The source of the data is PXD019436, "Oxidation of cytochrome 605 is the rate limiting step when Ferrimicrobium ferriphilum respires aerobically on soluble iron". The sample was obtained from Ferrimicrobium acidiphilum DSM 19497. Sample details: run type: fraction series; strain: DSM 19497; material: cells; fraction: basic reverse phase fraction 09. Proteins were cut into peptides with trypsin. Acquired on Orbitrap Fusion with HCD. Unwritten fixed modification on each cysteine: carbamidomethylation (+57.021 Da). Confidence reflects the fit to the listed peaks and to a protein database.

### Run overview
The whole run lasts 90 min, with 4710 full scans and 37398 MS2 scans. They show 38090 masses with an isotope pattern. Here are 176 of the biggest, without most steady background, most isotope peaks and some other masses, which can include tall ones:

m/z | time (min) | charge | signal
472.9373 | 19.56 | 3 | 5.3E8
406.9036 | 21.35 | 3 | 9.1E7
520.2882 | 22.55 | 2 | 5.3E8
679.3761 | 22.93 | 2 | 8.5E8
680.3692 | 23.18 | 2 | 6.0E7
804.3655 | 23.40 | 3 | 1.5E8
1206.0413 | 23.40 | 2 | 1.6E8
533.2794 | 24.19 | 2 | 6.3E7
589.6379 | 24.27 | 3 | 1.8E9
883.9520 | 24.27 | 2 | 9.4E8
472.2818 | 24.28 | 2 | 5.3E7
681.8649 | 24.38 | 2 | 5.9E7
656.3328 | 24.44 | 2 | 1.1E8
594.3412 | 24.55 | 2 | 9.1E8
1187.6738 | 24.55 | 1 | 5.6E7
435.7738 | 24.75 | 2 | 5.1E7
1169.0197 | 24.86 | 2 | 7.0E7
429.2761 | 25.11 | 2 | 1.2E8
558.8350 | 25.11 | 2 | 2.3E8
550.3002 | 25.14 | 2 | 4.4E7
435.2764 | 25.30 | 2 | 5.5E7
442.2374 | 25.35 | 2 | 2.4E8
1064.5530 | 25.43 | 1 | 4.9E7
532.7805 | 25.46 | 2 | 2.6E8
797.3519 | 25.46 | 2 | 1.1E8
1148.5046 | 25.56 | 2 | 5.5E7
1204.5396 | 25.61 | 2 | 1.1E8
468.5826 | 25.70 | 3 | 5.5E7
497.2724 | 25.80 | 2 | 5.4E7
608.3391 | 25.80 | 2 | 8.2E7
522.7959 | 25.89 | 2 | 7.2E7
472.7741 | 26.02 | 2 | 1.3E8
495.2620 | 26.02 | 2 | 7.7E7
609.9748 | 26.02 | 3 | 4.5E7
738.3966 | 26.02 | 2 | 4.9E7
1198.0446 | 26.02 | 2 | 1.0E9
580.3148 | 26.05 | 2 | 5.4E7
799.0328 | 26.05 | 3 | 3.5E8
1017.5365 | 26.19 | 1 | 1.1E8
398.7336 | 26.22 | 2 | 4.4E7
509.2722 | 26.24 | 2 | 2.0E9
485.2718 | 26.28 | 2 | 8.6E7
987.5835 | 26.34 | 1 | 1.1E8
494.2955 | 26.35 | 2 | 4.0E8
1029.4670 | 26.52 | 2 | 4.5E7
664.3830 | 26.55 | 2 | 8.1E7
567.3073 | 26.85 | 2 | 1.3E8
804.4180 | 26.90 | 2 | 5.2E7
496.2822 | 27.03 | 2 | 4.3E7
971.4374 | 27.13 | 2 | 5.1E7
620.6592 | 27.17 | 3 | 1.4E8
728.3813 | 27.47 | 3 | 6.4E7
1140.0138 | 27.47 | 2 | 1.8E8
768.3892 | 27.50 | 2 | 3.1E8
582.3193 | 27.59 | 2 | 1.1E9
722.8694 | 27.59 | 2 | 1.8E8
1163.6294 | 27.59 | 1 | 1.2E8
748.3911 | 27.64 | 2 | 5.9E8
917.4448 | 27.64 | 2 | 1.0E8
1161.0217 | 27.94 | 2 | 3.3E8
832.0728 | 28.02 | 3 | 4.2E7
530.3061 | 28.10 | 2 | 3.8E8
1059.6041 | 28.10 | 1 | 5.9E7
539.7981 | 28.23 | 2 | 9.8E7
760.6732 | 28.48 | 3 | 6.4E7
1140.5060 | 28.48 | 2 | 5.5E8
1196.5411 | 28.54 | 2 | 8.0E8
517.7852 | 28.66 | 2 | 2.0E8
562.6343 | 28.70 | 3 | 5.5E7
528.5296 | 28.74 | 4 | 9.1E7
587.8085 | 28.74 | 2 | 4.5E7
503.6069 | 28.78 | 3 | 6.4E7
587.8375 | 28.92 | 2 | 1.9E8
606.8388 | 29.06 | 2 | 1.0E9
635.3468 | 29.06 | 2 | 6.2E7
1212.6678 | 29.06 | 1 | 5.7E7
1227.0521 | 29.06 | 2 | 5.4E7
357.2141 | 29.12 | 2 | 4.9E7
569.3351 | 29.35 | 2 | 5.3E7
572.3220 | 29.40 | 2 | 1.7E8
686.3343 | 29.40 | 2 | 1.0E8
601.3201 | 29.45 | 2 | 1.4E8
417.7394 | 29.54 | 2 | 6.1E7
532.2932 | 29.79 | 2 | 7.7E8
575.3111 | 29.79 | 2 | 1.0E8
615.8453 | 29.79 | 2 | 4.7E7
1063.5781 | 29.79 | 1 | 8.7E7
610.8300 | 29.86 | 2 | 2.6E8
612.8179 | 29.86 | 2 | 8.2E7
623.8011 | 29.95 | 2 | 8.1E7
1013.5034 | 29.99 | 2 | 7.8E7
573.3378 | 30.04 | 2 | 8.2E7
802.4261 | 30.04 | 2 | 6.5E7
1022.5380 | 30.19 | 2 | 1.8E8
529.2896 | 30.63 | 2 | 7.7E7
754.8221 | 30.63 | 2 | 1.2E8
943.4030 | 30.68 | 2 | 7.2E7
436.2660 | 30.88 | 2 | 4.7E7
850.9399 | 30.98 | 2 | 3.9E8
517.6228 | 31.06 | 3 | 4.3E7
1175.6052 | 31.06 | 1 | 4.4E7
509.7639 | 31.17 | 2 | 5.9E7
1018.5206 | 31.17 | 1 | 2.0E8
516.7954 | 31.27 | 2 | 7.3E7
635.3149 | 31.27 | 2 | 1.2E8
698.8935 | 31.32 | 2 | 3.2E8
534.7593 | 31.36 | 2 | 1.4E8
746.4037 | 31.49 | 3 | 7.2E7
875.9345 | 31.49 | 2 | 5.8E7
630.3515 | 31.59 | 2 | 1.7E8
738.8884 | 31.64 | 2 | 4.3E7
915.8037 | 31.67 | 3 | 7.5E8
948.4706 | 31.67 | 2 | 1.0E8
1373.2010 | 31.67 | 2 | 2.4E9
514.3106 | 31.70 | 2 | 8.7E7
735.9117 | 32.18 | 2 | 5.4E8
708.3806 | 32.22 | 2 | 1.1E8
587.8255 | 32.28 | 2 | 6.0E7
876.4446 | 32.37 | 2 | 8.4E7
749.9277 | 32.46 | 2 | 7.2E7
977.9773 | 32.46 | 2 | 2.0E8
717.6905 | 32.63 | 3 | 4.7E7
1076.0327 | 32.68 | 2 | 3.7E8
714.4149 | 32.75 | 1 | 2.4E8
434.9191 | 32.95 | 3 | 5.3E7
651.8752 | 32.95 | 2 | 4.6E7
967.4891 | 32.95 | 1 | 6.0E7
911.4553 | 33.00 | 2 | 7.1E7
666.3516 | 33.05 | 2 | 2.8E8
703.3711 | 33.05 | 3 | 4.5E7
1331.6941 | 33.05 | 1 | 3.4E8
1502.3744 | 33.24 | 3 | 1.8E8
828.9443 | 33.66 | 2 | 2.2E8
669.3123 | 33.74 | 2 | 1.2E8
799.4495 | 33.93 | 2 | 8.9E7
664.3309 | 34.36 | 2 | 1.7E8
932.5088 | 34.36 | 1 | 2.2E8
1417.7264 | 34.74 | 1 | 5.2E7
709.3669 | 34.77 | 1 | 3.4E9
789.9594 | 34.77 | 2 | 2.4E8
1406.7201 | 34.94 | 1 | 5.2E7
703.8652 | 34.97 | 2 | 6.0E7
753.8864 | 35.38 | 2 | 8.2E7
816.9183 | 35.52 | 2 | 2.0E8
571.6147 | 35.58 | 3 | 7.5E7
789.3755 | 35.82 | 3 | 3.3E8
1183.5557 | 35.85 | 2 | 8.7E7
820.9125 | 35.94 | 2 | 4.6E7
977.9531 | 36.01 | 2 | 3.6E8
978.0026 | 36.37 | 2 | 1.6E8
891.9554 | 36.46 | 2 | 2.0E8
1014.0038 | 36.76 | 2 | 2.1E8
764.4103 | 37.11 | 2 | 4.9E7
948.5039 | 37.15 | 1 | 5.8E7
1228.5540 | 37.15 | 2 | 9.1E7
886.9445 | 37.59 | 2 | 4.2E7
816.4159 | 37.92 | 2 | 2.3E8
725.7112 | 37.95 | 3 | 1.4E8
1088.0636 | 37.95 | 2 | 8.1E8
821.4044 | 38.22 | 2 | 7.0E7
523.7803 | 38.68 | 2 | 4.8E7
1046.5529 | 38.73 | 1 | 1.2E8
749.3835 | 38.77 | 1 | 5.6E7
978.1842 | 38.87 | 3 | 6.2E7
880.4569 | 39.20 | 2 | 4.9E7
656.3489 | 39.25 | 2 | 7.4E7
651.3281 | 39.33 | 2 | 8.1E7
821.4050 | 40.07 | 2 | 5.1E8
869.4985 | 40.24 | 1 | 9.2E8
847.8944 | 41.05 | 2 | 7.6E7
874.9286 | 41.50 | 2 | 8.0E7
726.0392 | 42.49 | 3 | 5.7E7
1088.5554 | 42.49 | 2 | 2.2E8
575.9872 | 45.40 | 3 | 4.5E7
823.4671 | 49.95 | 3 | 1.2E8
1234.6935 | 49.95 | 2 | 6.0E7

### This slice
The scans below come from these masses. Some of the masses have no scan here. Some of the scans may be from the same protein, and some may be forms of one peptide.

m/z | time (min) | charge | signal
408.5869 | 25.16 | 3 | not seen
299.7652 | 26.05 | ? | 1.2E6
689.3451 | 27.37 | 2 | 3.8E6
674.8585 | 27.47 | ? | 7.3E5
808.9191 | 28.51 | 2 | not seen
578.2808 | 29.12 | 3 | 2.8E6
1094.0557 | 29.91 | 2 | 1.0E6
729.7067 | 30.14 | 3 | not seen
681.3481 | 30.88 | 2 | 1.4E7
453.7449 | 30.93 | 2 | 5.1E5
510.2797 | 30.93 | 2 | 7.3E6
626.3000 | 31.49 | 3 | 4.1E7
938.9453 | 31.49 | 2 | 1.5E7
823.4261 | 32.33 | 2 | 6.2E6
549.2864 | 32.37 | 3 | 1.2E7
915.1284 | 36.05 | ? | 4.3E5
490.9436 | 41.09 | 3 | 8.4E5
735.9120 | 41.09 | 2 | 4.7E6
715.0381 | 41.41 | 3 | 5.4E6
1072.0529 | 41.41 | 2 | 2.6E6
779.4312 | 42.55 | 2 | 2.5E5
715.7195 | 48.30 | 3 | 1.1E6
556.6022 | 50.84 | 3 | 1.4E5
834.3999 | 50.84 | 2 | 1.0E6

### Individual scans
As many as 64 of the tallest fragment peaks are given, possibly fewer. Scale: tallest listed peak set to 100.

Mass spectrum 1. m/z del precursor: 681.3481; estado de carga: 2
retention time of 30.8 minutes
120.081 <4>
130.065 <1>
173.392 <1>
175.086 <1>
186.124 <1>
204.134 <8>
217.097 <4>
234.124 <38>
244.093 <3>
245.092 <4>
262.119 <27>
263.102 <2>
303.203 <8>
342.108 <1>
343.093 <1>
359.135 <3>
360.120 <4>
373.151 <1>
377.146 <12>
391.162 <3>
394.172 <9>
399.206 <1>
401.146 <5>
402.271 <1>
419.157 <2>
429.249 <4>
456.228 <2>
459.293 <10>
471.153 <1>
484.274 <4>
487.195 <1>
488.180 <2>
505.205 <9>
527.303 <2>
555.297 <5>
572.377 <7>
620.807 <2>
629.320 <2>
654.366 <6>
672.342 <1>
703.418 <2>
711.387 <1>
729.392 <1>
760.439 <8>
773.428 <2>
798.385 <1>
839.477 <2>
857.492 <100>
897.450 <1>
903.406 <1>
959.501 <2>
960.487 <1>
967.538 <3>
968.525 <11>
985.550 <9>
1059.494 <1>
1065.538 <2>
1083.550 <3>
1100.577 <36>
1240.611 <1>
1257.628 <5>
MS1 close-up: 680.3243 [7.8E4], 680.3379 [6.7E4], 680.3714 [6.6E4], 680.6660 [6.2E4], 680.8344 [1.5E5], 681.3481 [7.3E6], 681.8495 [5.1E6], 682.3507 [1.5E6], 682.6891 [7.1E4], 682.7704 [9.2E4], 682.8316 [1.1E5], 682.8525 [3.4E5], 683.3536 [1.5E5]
Fragment assignments:
204.134: y2
303.203: y3
402.271: y4
459.293: y5
572.377: y6
703.418: y7
760.439: y8
857.492: y9
429.249: y9 2+
985.550: y10
1100.577: y11
262.119: b2
377.146: b3
505.205: b4
903.406: b8
1059.494: b10
186.124: y2-H2O
968.525: y10-NH3
1083.550: y11-NH3
245.092: b2-NH3
359.135: b3-H2O
360.120: b3-NH3
487.195: b4-H2O
488.180: b4-NH3
234.124: a2
672.342: prec-H2O 2+
244.093: DQ internal
263.102: FD internal
391.162: FDQ internal
399.206: PGMI internal
456.228: PGMIG internal
555.297: PGMIGV internal
120.081: Imm-F
Interpretation: NFDQPGMIGVVGK (confidence 99%)

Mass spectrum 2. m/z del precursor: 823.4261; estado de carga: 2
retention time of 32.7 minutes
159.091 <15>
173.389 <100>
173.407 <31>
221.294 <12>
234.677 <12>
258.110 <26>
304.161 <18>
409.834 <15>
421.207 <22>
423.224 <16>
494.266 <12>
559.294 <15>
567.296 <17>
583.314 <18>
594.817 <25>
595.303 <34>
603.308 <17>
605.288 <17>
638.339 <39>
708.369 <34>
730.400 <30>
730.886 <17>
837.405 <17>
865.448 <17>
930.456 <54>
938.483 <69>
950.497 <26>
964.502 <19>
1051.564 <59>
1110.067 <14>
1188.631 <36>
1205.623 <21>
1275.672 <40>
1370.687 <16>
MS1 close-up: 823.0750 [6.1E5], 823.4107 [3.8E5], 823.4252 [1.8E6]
Fragment assignments:
423.224: y3
494.266: y4
595.303: y5
938.483: y8
1051.564: y9
1188.631: y10
594.817: y10 2+
1275.672: y11
638.339: y11 2+
730.400: y13 2+
258.110: b3
708.369: b7
837.405: b8
950.497: b9
1370.687: b13
1205.623: b12-H2O
603.308: b12-H2O 2+
421.207: TTAF internal
Interpretation: ADALSHIEITTAFEK (confidence 99%)

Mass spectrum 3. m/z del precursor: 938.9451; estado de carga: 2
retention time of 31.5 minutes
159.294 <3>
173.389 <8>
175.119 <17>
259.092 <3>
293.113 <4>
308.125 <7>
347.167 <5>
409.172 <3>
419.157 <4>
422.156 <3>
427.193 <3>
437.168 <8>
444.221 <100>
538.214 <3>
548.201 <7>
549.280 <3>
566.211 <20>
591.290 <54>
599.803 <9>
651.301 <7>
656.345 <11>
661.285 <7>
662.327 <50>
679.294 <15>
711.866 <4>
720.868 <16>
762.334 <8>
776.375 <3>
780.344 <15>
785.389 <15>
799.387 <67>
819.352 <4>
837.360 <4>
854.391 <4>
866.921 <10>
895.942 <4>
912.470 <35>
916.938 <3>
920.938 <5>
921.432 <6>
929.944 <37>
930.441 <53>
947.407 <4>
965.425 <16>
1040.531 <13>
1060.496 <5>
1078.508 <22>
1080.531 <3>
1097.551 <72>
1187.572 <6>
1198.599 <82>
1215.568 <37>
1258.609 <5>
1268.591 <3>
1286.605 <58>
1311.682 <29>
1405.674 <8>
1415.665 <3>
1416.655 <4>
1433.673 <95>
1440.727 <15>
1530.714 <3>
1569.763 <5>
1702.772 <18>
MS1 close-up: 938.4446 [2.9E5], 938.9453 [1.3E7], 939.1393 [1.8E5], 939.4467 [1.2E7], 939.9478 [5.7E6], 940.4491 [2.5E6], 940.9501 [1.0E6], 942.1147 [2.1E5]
Fragment assignments:
175.119: y1
347.167: y3
444.221: y4
591.290: y5
662.327: y6
799.387: y7
912.470: y8
1040.531: y9
1097.551: y10
549.280: y10 2+
1198.599: y11
599.803: y11 2+
1311.682: y12
656.345: y12 2+
1440.727: y13
720.868: y13 2+
1569.763: y14
785.389: y14 2+
866.921: y15 2+
308.125: b3
437.168: b4
566.211: b5
679.294: b6
780.344: b7
837.360: b8
965.425: b9
1078.508: b10
1215.568: b11
1286.605: b12
1433.673: b13
1530.714: b14
1702.772: b16
427.193: y4-NH3
1080.531: y10-NH3
711.866: y13-H2O 2+
419.157: b4-H2O
548.201: b5-H2O
661.285: b6-H2O
762.334: b7-H2O
819.352: b8-H2O
947.407: b9-H2O
1060.496: b10-H2O
1268.591: b12-H2O
1415.665: b13-H2O
1416.655: b13-NH3
409.172: a4
538.214: a5
651.301: a6
1187.572: a11
1258.609: a12
1405.674: a13
929.944: prec-H2O 2+
930.441: prec-NH3 2+
259.092: EE internal
293.113: YE internal
422.156: YEE internal
Interpretation: SGYEELTGQLHAFPGDR (confidence 99%)

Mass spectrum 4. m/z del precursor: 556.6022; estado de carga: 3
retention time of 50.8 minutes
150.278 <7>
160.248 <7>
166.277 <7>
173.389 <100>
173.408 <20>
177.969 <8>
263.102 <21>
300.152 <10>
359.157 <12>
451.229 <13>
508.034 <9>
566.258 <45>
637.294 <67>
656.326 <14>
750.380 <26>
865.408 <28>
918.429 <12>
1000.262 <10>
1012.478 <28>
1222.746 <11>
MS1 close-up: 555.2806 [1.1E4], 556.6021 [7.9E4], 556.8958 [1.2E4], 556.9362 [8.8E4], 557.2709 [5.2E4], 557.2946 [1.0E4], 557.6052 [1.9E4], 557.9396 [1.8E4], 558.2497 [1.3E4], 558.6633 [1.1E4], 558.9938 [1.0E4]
Fragment assignments:
451.229: y3
566.258: y4
637.294: y5
750.380: y6
865.408: y7
1012.478: y8
300.152: b3
656.326: b7
918.429: b9
263.102: FD internal
Interpretation: ADLADAVFDLADEFR (confidence 99%)

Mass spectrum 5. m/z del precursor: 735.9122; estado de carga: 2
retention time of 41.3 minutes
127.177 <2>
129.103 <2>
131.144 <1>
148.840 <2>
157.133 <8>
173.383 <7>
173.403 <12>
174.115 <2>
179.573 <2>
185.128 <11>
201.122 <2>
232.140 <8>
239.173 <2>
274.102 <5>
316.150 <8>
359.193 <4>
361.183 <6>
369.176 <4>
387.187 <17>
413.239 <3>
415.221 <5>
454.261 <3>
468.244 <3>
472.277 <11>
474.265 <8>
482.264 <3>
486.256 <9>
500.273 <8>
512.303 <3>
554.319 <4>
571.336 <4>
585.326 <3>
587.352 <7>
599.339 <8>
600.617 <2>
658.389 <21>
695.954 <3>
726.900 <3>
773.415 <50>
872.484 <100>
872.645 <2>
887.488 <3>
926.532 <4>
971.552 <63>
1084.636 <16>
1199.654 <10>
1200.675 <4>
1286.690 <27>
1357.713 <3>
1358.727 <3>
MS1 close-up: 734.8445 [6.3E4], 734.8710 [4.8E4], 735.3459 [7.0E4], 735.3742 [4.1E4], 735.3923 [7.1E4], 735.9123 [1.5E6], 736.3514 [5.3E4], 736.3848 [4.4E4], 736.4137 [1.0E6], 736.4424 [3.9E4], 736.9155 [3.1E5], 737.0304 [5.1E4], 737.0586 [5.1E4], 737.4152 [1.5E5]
Fragment assignments:
232.140: y2
361.183: y3
474.265: y4
587.352: y5
658.389: y6
773.415: y7
872.484: y8
971.552: y9
1084.636: y10
1199.654: y11
1286.690: y12
185.128: b2
387.187: b4
500.273: b5
599.339: b6
369.176: b4-H2O
482.264: b5-H2O
157.133: a2
359.193: a4
472.277: a5
726.900: prec-H2O 2+
274.102: ASD internal
316.150: SDL internal
413.239: DAII internal
415.221: SDLV internal
Interpretation: LASDLVVDAIIEGR (confidence 99%)

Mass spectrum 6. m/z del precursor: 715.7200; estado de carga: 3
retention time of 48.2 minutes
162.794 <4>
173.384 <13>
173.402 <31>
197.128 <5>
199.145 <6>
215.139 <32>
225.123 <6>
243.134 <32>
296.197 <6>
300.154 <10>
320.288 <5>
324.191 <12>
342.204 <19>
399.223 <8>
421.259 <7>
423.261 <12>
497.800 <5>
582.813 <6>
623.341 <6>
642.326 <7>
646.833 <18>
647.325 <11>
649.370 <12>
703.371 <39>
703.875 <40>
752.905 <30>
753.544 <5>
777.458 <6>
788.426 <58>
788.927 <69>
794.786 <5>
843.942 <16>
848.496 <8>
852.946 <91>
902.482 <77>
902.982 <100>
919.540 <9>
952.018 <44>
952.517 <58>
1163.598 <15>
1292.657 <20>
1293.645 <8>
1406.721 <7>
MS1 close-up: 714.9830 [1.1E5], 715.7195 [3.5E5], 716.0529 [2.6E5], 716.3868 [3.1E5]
Fragment assignments:
421.259: y3
649.370: y5
777.458: y6
848.496: y7
919.540: y8
1163.598: y10
1292.657: y11
646.833: y11 2+
703.371: y12 2+
752.905: y13 2+
788.426: y14 2+
852.946: y15 2+
902.482: y16 2+
952.018: y17 2+
243.134: b2
342.204: b3
843.942: y15-H2O 2+
225.123: b2-H2O
324.191: b3-H2O
423.261: b4-H2O
623.341: b6-H2O
215.139: a2
199.145: VV internal
300.154: VEA internal
399.223: VVEA internal
703.875: y12 2+ M+1
788.927: y14 2+ M+1
902.982: y16 2+ M+1
952.517: y17 2+ M+1
Interpretation: ELVVEAVIEDEAAKLDVFR (confidence 99%)

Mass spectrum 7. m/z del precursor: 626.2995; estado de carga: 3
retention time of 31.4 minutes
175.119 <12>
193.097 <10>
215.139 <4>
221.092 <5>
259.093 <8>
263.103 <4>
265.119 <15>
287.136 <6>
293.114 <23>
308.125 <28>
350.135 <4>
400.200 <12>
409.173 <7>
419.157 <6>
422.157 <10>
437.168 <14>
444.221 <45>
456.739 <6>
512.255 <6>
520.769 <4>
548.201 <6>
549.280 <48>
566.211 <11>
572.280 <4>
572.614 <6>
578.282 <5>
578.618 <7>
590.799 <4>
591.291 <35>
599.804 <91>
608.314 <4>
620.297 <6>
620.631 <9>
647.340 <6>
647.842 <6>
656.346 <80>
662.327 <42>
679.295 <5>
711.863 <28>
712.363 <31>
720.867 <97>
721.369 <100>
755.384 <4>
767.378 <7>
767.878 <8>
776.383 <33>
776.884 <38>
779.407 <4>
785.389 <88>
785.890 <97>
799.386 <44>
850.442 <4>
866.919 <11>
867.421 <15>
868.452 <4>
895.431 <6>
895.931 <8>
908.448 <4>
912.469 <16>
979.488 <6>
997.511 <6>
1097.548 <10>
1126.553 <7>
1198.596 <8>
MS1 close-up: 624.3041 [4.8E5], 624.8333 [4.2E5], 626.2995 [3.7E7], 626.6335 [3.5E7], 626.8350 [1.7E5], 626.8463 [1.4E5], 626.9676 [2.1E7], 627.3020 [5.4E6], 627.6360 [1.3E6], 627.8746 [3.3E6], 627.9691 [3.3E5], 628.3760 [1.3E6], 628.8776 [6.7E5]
The same neutral mass as scan 3, at another charge and at about the same time. The peaks in common include that scan's y10, y10 2+, y11, y11 2+, y12 2+, y13 2+, y14 2+ and y15 2+.
Fragment assignments:
175.119: y1
444.221: y4
591.291: y5
662.327: y6
799.386: y7
400.200: y7 2+
912.469: y8
456.739: y8 2+
520.769: y9 2+
1097.548: y10
549.280: y10 2+
1198.596: y11
599.804: y11 2+
656.346: y12 2+
720.867: y13 2+
785.389: y14 2+
866.919: y15 2+
578.282: y15 3+
895.431: y16 2+
308.125: b3
437.168: b4
566.211: b5
679.295: b6
512.255: y9-NH3 2+
590.799: y11-H2O 2+
647.340: y12-H2O 2+
711.863: y13-H2O 2+
776.383: y14-H2O 2+
419.157: b4-H2O
548.201: b5-H2O
409.173: a4
620.297: prec-H2O 3+
620.631: prec-NH3 3+
193.097: GY-CO internal
215.139: LT internal
221.092: GY internal
259.093: EE internal
265.119: YE-CO internal
287.136: TGQ internal
293.114: YE internal
350.135: GYE internal
422.157: YEE internal
578.618: y15 3+ M+1
647.842: y12-H2O 2+ M+1
712.363: y13-H2O 2+ M+1
721.369: y13 2+ M+1
776.884: y14-H2O 2+ M+1
785.890: y14 2+ M+1
867.421: y15 2+ M+1
895.931: y16 2+ M+1
Interpretation: SGYEELTGQLHAFPGDR (confidence 99%)

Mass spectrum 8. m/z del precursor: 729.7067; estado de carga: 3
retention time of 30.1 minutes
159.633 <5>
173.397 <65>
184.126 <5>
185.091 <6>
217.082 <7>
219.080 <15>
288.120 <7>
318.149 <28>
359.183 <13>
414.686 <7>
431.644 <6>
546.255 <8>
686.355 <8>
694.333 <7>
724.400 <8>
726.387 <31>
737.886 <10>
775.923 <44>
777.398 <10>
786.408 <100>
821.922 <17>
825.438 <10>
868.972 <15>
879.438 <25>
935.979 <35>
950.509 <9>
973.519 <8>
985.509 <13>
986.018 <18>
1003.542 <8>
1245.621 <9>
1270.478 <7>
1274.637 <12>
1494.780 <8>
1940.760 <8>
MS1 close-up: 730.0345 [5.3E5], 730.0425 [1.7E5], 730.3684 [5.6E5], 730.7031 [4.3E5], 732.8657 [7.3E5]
Fragment assignments:
724.400: y7
726.387: y16 2+
775.923: y17 2+
825.438: y18 2+
868.972: y19 2+
950.509: y20 2+
986.018: y21 2+
217.082: b2
288.120: b3
Interpretation: SEAYSVVGGGDSVAALHQAGLAK (confidence 90%)

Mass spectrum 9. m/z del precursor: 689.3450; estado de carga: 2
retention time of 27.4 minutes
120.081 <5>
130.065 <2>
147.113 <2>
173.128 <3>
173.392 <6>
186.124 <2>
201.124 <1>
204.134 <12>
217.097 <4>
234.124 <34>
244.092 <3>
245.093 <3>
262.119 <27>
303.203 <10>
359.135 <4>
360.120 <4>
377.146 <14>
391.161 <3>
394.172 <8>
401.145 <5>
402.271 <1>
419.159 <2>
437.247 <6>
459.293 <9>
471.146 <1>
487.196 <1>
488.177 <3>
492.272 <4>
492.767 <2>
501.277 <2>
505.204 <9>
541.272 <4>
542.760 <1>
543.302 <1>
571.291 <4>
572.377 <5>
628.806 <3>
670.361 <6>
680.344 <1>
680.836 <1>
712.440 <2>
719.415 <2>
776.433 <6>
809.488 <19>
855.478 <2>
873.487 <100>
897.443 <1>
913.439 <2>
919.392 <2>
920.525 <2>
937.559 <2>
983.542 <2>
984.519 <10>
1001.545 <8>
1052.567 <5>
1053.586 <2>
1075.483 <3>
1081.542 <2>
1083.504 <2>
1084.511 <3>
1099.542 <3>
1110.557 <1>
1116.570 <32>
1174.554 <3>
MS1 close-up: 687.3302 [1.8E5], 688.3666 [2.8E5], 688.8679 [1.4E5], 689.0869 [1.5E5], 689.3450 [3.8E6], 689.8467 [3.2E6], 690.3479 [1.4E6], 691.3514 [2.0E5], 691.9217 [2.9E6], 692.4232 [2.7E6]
Relative to scan 1, the neutral mass is about 15.99 Da heavier. Recurring here: that scan's b2, b3, b4, y2, y3, y4, y5 and y6. Moved by the same mass: scan 1's b8 to 919.392, b10 to 1075.483, y7 to 719.415, y8 to 776.433, y9 to 873.487.
Fragment assignments:
147.113: y1
204.134: y2
303.203: y3
402.271: y4
459.293: y5
572.377: y6
719.415: y7
776.433: y8
873.487: y9
437.247: y9 2+
1001.545: y10
501.277: y10 2+
1116.570: y11
262.119: b2
377.146: b3
505.204: b4
919.392: b8
1075.483: b10
1174.554: b11
186.124: y2-H2O
712.440: y8-CH4SO
809.488: y9-CH4SO
984.519: y10-NH3
492.767: y10-NH3 2+
1052.567: y11-CH4SO
1099.542: y11-NH3
245.093: b2-NH3
359.135: b3-H2O
360.120: b3-NH3
487.196: b4-H2O
488.177: b4-NH3
1110.557: b11-CH4SO
234.124: a2
680.344: prec-H2O 2+
680.836: prec-NH3 2+
244.092: DQ internal
391.161: FDQ internal
571.291: PGM(+15.99)IGV internal
120.081: Imm-F
Interpretation: NFDQPGM(+15.99)IGVVGK (confidence 99%)

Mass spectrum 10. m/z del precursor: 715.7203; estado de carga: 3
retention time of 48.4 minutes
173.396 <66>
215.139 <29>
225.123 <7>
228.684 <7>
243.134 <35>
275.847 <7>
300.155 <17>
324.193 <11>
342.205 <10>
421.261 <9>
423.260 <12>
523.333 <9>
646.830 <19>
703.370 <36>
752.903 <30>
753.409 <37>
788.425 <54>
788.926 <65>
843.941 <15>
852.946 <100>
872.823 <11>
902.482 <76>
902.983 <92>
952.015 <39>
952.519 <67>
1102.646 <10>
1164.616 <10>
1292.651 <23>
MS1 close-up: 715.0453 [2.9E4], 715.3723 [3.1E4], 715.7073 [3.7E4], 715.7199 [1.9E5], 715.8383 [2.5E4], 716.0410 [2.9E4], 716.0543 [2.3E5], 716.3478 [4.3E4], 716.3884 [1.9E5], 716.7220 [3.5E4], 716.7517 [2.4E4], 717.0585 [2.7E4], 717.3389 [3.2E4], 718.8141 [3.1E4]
The same precursor as scan 6 and at about the same time. Shared peaks include that scan's y11, y11 2+, y12 2+, y13 2+, y14 2+, y15 2+, y16 2+ and y17 2+.
Fragment assignments:
421.261: y3
1292.651: y11
646.830: y11 2+
703.370: y12 2+
752.903: y13 2+
788.425: y14 2+
852.946: y15 2+
902.482: y16 2+
952.015: y17 2+
243.134: b2
342.205: b3
843.941: y15-H2O 2+
225.123: b2-H2O
324.193: b3-H2O
423.260: b4-H2O
215.139: a2
300.155: VEA internal
753.409: y13 2+ M+1
788.926: y14 2+ M+1
902.983: y16 2+ M+1
952.519: y17 2+ M+1
Interpretation: ELVVEAVIEDEAAKLDVFR (confidence 90%)

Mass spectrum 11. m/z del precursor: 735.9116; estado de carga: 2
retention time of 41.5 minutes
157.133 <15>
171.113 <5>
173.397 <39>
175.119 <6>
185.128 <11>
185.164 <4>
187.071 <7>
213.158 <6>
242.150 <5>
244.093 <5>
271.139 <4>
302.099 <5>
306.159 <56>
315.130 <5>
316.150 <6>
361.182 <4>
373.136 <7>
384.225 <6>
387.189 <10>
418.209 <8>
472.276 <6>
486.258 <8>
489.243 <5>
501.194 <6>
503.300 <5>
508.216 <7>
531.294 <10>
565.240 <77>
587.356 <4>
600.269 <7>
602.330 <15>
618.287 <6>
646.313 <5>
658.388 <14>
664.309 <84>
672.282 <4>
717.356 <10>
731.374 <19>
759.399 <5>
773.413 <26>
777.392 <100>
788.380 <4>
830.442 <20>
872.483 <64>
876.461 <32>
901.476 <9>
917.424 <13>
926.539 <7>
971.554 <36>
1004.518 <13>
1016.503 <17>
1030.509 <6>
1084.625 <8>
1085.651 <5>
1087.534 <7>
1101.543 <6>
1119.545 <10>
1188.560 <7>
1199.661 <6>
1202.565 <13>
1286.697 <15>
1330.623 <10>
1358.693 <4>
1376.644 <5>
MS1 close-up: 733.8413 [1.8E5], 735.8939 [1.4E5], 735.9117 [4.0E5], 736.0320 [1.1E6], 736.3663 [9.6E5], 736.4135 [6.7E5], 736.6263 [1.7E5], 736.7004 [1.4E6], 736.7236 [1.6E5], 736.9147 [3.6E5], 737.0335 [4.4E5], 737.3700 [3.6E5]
The same precursor as scan 5 and at about the same time. The peaks in common include that scan's y5, y6, y7, y8, y9, y10, y11 and y12.
Fragment assignments:
175.119: y1
361.182: y3
587.356: y5
658.388: y6
773.413: y7
872.483: y8
971.554: y9
1084.625: y10
1199.661: y11
1286.697: y12
185.128: b2
387.189: b4
157.133: a2
316.150: SDL internal
Interpretation: LASDLVVDAIIEGR (confidence 99%)
Another precursor seems to contribute: AIGAAFAEVADADQVIVGSDMR/3 at m/z 736.03, with b3 242.150, y2 306.159, b5 384.225, y4 508.216, b6 531.294, y5 565.240, b7 602.330, y6 664.309, b8 731.374, y7 777.392, b9 830.442, y8 876.461, b10 901.476, y9 1004.518, b11 1016.503, b12 1087.534, y10 1119.545, b13 1202.565, b14 1330.623, y13 1376.644

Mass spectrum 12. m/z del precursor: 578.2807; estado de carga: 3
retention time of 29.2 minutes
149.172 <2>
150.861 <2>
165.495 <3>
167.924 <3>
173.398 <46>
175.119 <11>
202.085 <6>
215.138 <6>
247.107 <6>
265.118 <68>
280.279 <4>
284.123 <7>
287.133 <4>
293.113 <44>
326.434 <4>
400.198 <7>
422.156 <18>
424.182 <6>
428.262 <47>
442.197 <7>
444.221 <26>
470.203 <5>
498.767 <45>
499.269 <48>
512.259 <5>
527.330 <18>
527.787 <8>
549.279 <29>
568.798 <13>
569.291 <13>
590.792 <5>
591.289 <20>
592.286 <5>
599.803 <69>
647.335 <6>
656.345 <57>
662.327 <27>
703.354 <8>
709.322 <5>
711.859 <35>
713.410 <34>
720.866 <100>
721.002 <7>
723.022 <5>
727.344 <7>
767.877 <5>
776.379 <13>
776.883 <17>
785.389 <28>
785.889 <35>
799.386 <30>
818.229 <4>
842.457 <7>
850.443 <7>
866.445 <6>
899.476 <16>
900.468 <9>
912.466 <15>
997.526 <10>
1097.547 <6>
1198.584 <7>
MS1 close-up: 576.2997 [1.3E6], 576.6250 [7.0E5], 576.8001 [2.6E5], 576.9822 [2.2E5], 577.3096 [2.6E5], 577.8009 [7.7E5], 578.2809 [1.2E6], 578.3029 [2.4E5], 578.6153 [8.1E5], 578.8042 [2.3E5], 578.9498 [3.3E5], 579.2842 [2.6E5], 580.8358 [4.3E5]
Relative to scan 3, this peptide measures about 144.06 Da lighter. Recurring here: that scan's y7, y8, y10, y10 2+, y11 2+, y12 2+, y13 2+ and y14 2+. Moved by the same mass: scan 3's b4 to 293.113 (b2 here), b5 to 422.156 (b3 here).
Fragment assignments:
175.119: y1
444.221: y4
591.289: y5
662.327: y6
799.386: y7
400.198: y7 2+
912.466: y8
1097.547: y10
549.279: y10 2+
599.803: y11 2+
656.345: y12 2+
720.866: y13 2+
785.389: y14 2+
293.113: b2
422.156: b3
512.259: y9-NH3 2+
590.792: y11-H2O 2+
647.335: y12-H2O 2+
711.859: y13-H2O 2+
776.379: y14-H2O 2+
265.118: a2
215.138: LT internal
287.133: TGQ internal
776.883: y14-H2O 2+ M+1
785.889: y14 2+ M+1
Interpretation: YEELTGQLHAFPGDR (confidence 99%)

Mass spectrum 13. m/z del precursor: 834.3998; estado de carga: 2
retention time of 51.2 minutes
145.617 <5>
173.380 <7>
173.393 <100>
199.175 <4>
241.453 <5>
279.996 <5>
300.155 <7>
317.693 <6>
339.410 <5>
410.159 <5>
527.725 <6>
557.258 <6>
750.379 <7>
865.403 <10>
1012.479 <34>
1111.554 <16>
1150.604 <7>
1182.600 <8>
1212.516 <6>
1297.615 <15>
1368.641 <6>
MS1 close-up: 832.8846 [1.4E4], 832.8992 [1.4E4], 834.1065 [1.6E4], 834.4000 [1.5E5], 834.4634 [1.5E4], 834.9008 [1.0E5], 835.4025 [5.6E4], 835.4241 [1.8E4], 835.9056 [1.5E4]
The same neutral mass as scan 4, at another charge and at about the same time. Recurring here: that scan's b3, y6, y7 and y8.
Fragment assignments:
750.379: y6
865.403: y7
1012.479: y8
1111.554: y9
1182.600: y10
1297.615: y11
1368.641: y12
300.155: b3
557.258: b6
Interpretation: ADLADAVFDLADEFR (confidence 99%)

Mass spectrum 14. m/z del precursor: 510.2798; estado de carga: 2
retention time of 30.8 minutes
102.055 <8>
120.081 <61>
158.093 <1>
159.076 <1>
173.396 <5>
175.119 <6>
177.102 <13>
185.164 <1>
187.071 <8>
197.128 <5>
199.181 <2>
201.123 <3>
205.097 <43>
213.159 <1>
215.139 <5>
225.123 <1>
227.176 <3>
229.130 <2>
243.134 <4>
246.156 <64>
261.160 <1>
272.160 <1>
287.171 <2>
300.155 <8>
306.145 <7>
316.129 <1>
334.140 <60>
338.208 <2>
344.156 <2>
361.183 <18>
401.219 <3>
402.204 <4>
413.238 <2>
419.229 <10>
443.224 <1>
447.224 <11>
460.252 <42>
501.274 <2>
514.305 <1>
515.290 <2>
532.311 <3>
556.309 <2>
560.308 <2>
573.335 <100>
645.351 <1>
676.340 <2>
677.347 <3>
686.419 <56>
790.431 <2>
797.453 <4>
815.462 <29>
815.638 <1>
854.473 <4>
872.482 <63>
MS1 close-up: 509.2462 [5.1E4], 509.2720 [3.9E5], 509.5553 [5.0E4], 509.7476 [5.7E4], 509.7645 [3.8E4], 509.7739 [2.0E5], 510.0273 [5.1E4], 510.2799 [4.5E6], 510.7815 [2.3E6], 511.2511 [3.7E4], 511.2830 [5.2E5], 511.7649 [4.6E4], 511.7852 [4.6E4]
Fragment assignments:
175.119: y1
246.156: y2
361.183: y3
460.252: y4
573.335: y5
287.171: y5 2+
686.419: y6
815.462: y7
872.482: y8
205.097: b2
334.140: b3
447.224: b4
560.308: b5
158.093: y1-NH3
229.130: y2-NH3
344.156: y3-NH3
443.224: y4-NH3
556.309: y5-NH3
797.453: y7-H2O
854.473: y8-H2O
316.129: b3-H2O
177.102: a2
306.145: a3
419.229: a4
532.311: a5
501.274: prec-H2O 2+
159.076: GE-CO internal
185.164: LV-CO internal
187.071: GE internal
199.181: IL-CO internal
213.159: LV internal
215.139: EI-CO internal
225.123: EI-H2O internal
227.176: IL internal
243.134: EI internal
300.155: GEI internal
413.238: GEIL internal
102.055: Imm-E
120.081: Imm-F
Interpretation: FGEILVDAR (confidence 99%)

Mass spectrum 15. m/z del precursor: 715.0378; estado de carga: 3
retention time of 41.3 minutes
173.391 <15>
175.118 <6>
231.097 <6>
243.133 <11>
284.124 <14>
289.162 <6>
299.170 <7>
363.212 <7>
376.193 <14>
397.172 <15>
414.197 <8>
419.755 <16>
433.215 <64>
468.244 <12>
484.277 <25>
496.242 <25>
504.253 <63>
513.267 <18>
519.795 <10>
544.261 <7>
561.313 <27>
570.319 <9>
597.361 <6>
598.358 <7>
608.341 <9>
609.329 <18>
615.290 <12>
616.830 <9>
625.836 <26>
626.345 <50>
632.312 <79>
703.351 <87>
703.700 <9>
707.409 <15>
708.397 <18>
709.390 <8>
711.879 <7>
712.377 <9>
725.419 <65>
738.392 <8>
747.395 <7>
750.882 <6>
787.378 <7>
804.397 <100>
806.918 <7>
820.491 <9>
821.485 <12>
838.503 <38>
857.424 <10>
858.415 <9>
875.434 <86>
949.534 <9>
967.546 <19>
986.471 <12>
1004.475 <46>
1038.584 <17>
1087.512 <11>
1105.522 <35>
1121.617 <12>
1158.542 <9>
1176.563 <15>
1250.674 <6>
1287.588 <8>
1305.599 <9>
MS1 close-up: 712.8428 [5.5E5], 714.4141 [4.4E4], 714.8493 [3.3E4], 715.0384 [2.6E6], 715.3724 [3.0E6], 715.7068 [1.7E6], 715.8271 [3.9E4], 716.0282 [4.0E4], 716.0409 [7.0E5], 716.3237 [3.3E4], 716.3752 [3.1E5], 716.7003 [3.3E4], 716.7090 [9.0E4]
Fragment assignments:
175.118: y1
289.162: y2
376.193: y3
433.215: y4
504.253: y5
632.312: y6
703.351: y7
804.397: y8
875.434: y9
1004.475: y10
1105.522: y11
1176.563: y12
1305.599: y13
299.170: b3
414.197: b4
513.267: b5
626.345: b6
725.419: b7
838.503: b8
967.546: b9
1038.584: b10
615.290: y6-NH3
857.424: y9-H2O
986.471: y10-H2O
1087.512: y11-H2O
544.261: y11-H2O 2+
1158.542: y12-H2O
1287.588: y13-H2O
806.918: y16-H2O 2+
397.172: b4-NH3
496.242: b5-NH3
608.341: b6-H2O
609.329: b6-NH3
707.409: b7-H2O
708.397: b7-NH3
820.491: b8-H2O
949.534: b9-H2O
1121.617: b11-H2O
598.358: a6
231.097: TE internal
243.133: IE internal
Interpretation: QGLDVIVIEATEATAQAGSNR (confidence 99%)

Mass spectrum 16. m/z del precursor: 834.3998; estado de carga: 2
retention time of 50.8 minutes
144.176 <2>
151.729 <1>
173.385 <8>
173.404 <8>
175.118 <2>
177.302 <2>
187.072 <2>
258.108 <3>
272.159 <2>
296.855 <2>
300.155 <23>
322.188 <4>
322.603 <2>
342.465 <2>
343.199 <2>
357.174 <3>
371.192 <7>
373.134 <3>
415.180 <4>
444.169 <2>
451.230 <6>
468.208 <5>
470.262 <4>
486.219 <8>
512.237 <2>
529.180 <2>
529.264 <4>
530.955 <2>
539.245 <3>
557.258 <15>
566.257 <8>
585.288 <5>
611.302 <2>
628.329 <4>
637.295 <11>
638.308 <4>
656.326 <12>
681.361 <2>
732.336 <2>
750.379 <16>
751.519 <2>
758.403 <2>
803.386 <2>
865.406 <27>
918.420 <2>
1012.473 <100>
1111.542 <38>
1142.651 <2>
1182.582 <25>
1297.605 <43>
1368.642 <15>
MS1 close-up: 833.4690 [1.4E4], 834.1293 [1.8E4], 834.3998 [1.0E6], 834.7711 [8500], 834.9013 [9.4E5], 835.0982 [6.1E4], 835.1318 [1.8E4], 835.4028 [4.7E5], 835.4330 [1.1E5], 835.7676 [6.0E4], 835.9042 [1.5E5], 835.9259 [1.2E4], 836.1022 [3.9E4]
Same precursor as scan 13 and at about the same time. Recurring here: scan 13's b6, y6, y7, y8, y9, y10, y11 and y12.
Fragment assignments:
175.118: y1
322.188: y2
451.230: y3
566.257: y4
637.295: y5
750.379: y6
865.406: y7
1012.473: y8
1111.542: y9
1182.582: y10
1297.605: y11
1368.642: y12
187.072: b2
300.155: b3
371.192: b4
486.219: b5
557.258: b6
656.326: b7
803.386: b8
918.420: b9
468.208: b5-H2O
539.245: b6-H2O
638.308: b7-H2O
272.159: a3
343.199: a4
529.264: a6
628.329: a7
258.108: ADA internal
357.174: ADAV internal
415.180: DLAD internal
Interpretation: ADLADAVFDLADEFR (confidence 99%)

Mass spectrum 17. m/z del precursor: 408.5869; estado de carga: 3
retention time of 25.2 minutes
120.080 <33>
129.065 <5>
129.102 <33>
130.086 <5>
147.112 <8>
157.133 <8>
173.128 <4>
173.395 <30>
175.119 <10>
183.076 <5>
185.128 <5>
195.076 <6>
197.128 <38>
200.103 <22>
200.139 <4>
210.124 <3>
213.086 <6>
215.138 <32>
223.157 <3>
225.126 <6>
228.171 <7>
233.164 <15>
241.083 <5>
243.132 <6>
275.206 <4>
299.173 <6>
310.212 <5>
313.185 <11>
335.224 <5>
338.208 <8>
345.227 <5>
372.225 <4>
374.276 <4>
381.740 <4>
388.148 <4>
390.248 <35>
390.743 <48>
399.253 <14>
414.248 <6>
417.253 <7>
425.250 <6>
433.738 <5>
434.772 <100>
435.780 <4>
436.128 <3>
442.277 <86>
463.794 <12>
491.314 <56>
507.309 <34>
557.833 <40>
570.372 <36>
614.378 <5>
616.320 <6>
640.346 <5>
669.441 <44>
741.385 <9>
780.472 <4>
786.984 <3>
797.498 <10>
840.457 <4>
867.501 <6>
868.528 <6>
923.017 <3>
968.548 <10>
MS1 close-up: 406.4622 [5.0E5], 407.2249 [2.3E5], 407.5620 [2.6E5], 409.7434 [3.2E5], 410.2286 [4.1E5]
Fragment assignments:
175.119: y1
345.227: y3
442.277: y4
570.372: y5
669.441: y6
335.224: y6 2+
797.498: y7
399.253: y7 2+
868.528: y8
434.772: y8 2+
491.314: y9 2+
243.132: b2
425.250: y4-NH3
780.472: y7-NH3
390.743: y7-NH3 2+
225.126: b2-H2O
338.208: b3-H2O
215.138: a2
157.133: LA-CO internal
185.128: LA internal
200.103: AQ internal
228.171: VK internal
299.173: AQV internal
313.185: LAQ internal
Interpretation: ELLAQVKPGIR (confidence 99%)

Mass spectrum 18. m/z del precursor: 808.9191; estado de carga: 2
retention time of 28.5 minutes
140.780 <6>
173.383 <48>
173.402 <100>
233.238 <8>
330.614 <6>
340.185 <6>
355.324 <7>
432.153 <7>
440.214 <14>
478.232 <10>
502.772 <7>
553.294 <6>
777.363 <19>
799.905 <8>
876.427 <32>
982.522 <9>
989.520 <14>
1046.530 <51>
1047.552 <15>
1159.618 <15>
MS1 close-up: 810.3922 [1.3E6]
Fragment assignments:
478.232: y4
777.363: y7
876.427: y8
989.520: y9
1046.530: y10
1159.618: y11
440.214: b5-H2O
553.294: b6-H2O
799.905: prec-H2O 2+
Interpretation: LDGATIGIVANNPM(+15.99)SK (confidence 90%)

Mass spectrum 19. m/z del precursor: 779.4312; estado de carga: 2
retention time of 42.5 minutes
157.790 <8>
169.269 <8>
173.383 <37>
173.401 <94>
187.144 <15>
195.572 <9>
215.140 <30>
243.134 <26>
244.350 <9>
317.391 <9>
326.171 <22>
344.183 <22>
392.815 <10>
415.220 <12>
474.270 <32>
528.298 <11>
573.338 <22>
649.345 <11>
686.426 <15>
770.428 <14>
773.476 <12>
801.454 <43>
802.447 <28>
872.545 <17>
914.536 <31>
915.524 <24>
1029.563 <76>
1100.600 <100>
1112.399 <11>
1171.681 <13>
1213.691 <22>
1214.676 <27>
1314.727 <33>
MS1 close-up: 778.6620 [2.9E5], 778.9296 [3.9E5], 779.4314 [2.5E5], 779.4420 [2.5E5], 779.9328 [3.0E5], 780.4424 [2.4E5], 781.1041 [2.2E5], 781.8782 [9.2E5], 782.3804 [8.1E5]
Fragment assignments: no ion series assigned
Interpretation: unassigned
Several fragments fit a peptide of similar m/z: LETLADLDIVGEIR/2 at m/z 778.93, with b2 243.134, b3 344.183, y4 474.270, y5 573.338, y8 914.536, y9 1029.563, y10 1100.600, y12 1314.727

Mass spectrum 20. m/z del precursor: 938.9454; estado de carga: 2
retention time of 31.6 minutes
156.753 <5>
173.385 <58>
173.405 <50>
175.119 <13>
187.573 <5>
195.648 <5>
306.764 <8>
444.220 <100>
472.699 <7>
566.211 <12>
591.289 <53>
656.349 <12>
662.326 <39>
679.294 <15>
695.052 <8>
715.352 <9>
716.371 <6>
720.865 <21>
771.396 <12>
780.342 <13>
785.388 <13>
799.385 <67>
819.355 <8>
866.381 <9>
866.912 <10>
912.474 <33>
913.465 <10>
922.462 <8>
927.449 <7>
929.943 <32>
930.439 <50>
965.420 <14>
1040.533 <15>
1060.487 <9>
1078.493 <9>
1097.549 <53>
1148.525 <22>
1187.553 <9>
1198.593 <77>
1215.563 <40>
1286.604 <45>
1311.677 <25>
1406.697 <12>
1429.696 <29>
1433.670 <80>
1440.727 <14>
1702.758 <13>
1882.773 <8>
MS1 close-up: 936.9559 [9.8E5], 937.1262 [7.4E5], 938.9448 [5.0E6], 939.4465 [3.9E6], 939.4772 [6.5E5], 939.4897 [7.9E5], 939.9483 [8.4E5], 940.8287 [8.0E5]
The same neutral mass as scan 7, at another charge and at about the same time. Shared peaks include that scan's y7, y8, y10, y11, y12 2+, y13 2+, y14 2+ and y15 2+.
Fragment assignments:
175.119: y1
444.220: y4
591.289: y5
662.326: y6
799.385: y7
912.474: y8
1040.533: y9
1097.549: y10
1198.593: y11
1311.677: y12
656.349: y12 2+
1440.727: y13
720.865: y13 2+
785.388: y14 2+
866.912: y15 2+
566.211: b5
679.294: b6
780.342: b7
965.420: b9
1215.563: b11
1286.604: b12
1433.670: b13
1702.758: b16
819.355: b8-H2O
1060.487: b10-H2O
929.943: prec-H2O 2+
930.439: prec-NH3 2+
Interpretation: SGYEELTGQLHAFPGDR (confidence 99%)

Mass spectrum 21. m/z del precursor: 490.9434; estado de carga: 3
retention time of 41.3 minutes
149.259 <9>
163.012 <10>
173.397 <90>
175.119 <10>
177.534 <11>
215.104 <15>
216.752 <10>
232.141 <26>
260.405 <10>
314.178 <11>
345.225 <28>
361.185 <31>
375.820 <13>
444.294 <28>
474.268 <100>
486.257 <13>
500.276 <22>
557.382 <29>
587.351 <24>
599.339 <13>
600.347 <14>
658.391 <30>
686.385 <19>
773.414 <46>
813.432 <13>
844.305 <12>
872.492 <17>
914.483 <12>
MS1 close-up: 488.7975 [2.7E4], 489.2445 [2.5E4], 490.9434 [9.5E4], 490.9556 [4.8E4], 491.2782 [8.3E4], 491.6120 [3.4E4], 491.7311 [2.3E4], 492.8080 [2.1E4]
The same neutral mass as scan 11, in a different charge state and at about the same time. Recurring here: that scan's y1, y3, y5, y6, y7 and y8.
Fragment assignments:
175.119: y1
232.141: y2
361.185: y3
474.268: y4
587.351: y5
658.391: y6
773.414: y7
872.492: y8
600.347: y11 2+
500.276: b5
599.339: b6
813.432: b8
215.104: VD internal
Interpretation: LASDLVVDAIIEGR (confidence 99%)

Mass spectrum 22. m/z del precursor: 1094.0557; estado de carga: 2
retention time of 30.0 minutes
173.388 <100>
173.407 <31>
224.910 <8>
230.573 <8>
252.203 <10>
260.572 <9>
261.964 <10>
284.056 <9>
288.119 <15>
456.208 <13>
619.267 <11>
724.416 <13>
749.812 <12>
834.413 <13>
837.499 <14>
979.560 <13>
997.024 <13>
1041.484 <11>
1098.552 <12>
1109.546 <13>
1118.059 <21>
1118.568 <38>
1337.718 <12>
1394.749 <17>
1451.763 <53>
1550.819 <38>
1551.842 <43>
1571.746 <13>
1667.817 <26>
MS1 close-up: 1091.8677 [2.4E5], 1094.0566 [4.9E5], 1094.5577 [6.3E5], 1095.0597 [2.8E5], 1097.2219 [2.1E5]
Fragment assignments:
724.416: y7
837.499: y8
979.560: y10
1337.718: y14
1394.749: y15
1451.763: y16
1550.819: y17
288.119: b3
619.267: b6-H2O
Interpretation: SEAYSVVGGGDSVAALHQAGLAK (confidence 90%)

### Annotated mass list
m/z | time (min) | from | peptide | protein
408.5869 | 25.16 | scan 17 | ELLAQVKPGIR | serA
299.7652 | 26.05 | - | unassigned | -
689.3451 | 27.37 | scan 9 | NFDQPGM(+15.99)IGVVGK | serA
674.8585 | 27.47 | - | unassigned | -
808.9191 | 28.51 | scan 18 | LDGATIGIVANNPM(+15.99)SK | Methylmalonyl-CoA carboxyltransferase 12S subunit (A0A0D8FUT2)
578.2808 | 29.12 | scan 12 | YEELTGQLHAFPGDR | ribH
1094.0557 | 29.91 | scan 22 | SEAYSVVGGGDSVAALHQAGLAK | pgk
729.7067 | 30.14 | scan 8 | SEAYSVVGGGDSVAALHQAGLAK | pgk
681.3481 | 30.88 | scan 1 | NFDQPGMIGVVGK | serA
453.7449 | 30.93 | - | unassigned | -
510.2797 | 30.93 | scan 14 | FGEILVDAR | pgk
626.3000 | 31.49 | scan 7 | SGYEELTGQLHAFPGDR | ribH
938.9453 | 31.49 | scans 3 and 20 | SGYEELTGQLHAFPGDR | ribH
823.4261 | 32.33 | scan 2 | ADALSHIEITTAFEK | fadB21
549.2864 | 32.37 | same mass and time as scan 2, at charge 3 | ADALSHIEITTAFEK | fadB21
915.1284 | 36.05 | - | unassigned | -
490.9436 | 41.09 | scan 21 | LASDLVVDAIIEGR | Methylmalonyl-CoA carboxyltransferase 12S subunit (A0A0D8FUT2)
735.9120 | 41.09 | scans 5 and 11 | LASDLVVDAIIEGR | Methylmalonyl-CoA carboxyltransferase 12S subunit (A0A0D8FUT2)
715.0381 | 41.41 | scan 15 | QGLDVIVIEATEATAQAGSNR | fadB21
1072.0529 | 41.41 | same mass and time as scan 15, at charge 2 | QGLDVIVIEATEATAQAGSNR | fadB21
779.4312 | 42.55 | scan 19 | unassigned | -
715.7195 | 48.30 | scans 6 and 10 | ELVVEAVIEDEAAKLDVFR | fadB21
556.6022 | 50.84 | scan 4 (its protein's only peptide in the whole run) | ADLADAVFDLADEFR | ChbG/HpnK family deacetylase (A0A0D8FY14) (rests on one peptide)
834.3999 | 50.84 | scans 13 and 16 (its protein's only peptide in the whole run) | ADLADAVFDLADEFR | ChbG/HpnK family deacetylase (A0A0D8FY14) (rests on one peptide)

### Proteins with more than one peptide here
- Scans 1, 9 and 17: 2 peptides of D-3-phosphoglycerate dehydrogenase (serA, A0A0D8FW32). These scans cover residues 215-225 and 455-467 of its 527 residues.
- Scans 2, 6, 10 and 15: 3 peptides of 3-hydroxybutyryl-CoA dehydrogenase (fadB21, A0A0D8FYK9). These scans cover residues 24-44, 64-78 and 83-101 of its 284 residues.
- Scans 3, 7, 12 and 20: 2 peptides of 6,7-dimethyl-8-ribityllumazine synthase (ribH, A0A0D8FVQ7). These scans cover residues 14-30 of its 172 residues.
- Scans 5, 11, 18 and 21: 2 peptides of Methylmalonyl-CoA carboxyltransferase 12S subunit (FEAC_22110, A0A0D8FUT2). These scans cover residues 304-319 and 463-476 of its 506 residues.
- Scans 8, 14 and 22: 2 peptides of Phosphoglycerate kinase (pgk, A0A0D8FUS2). These scans cover residues 287-295 and 325-347 of its 380 residues.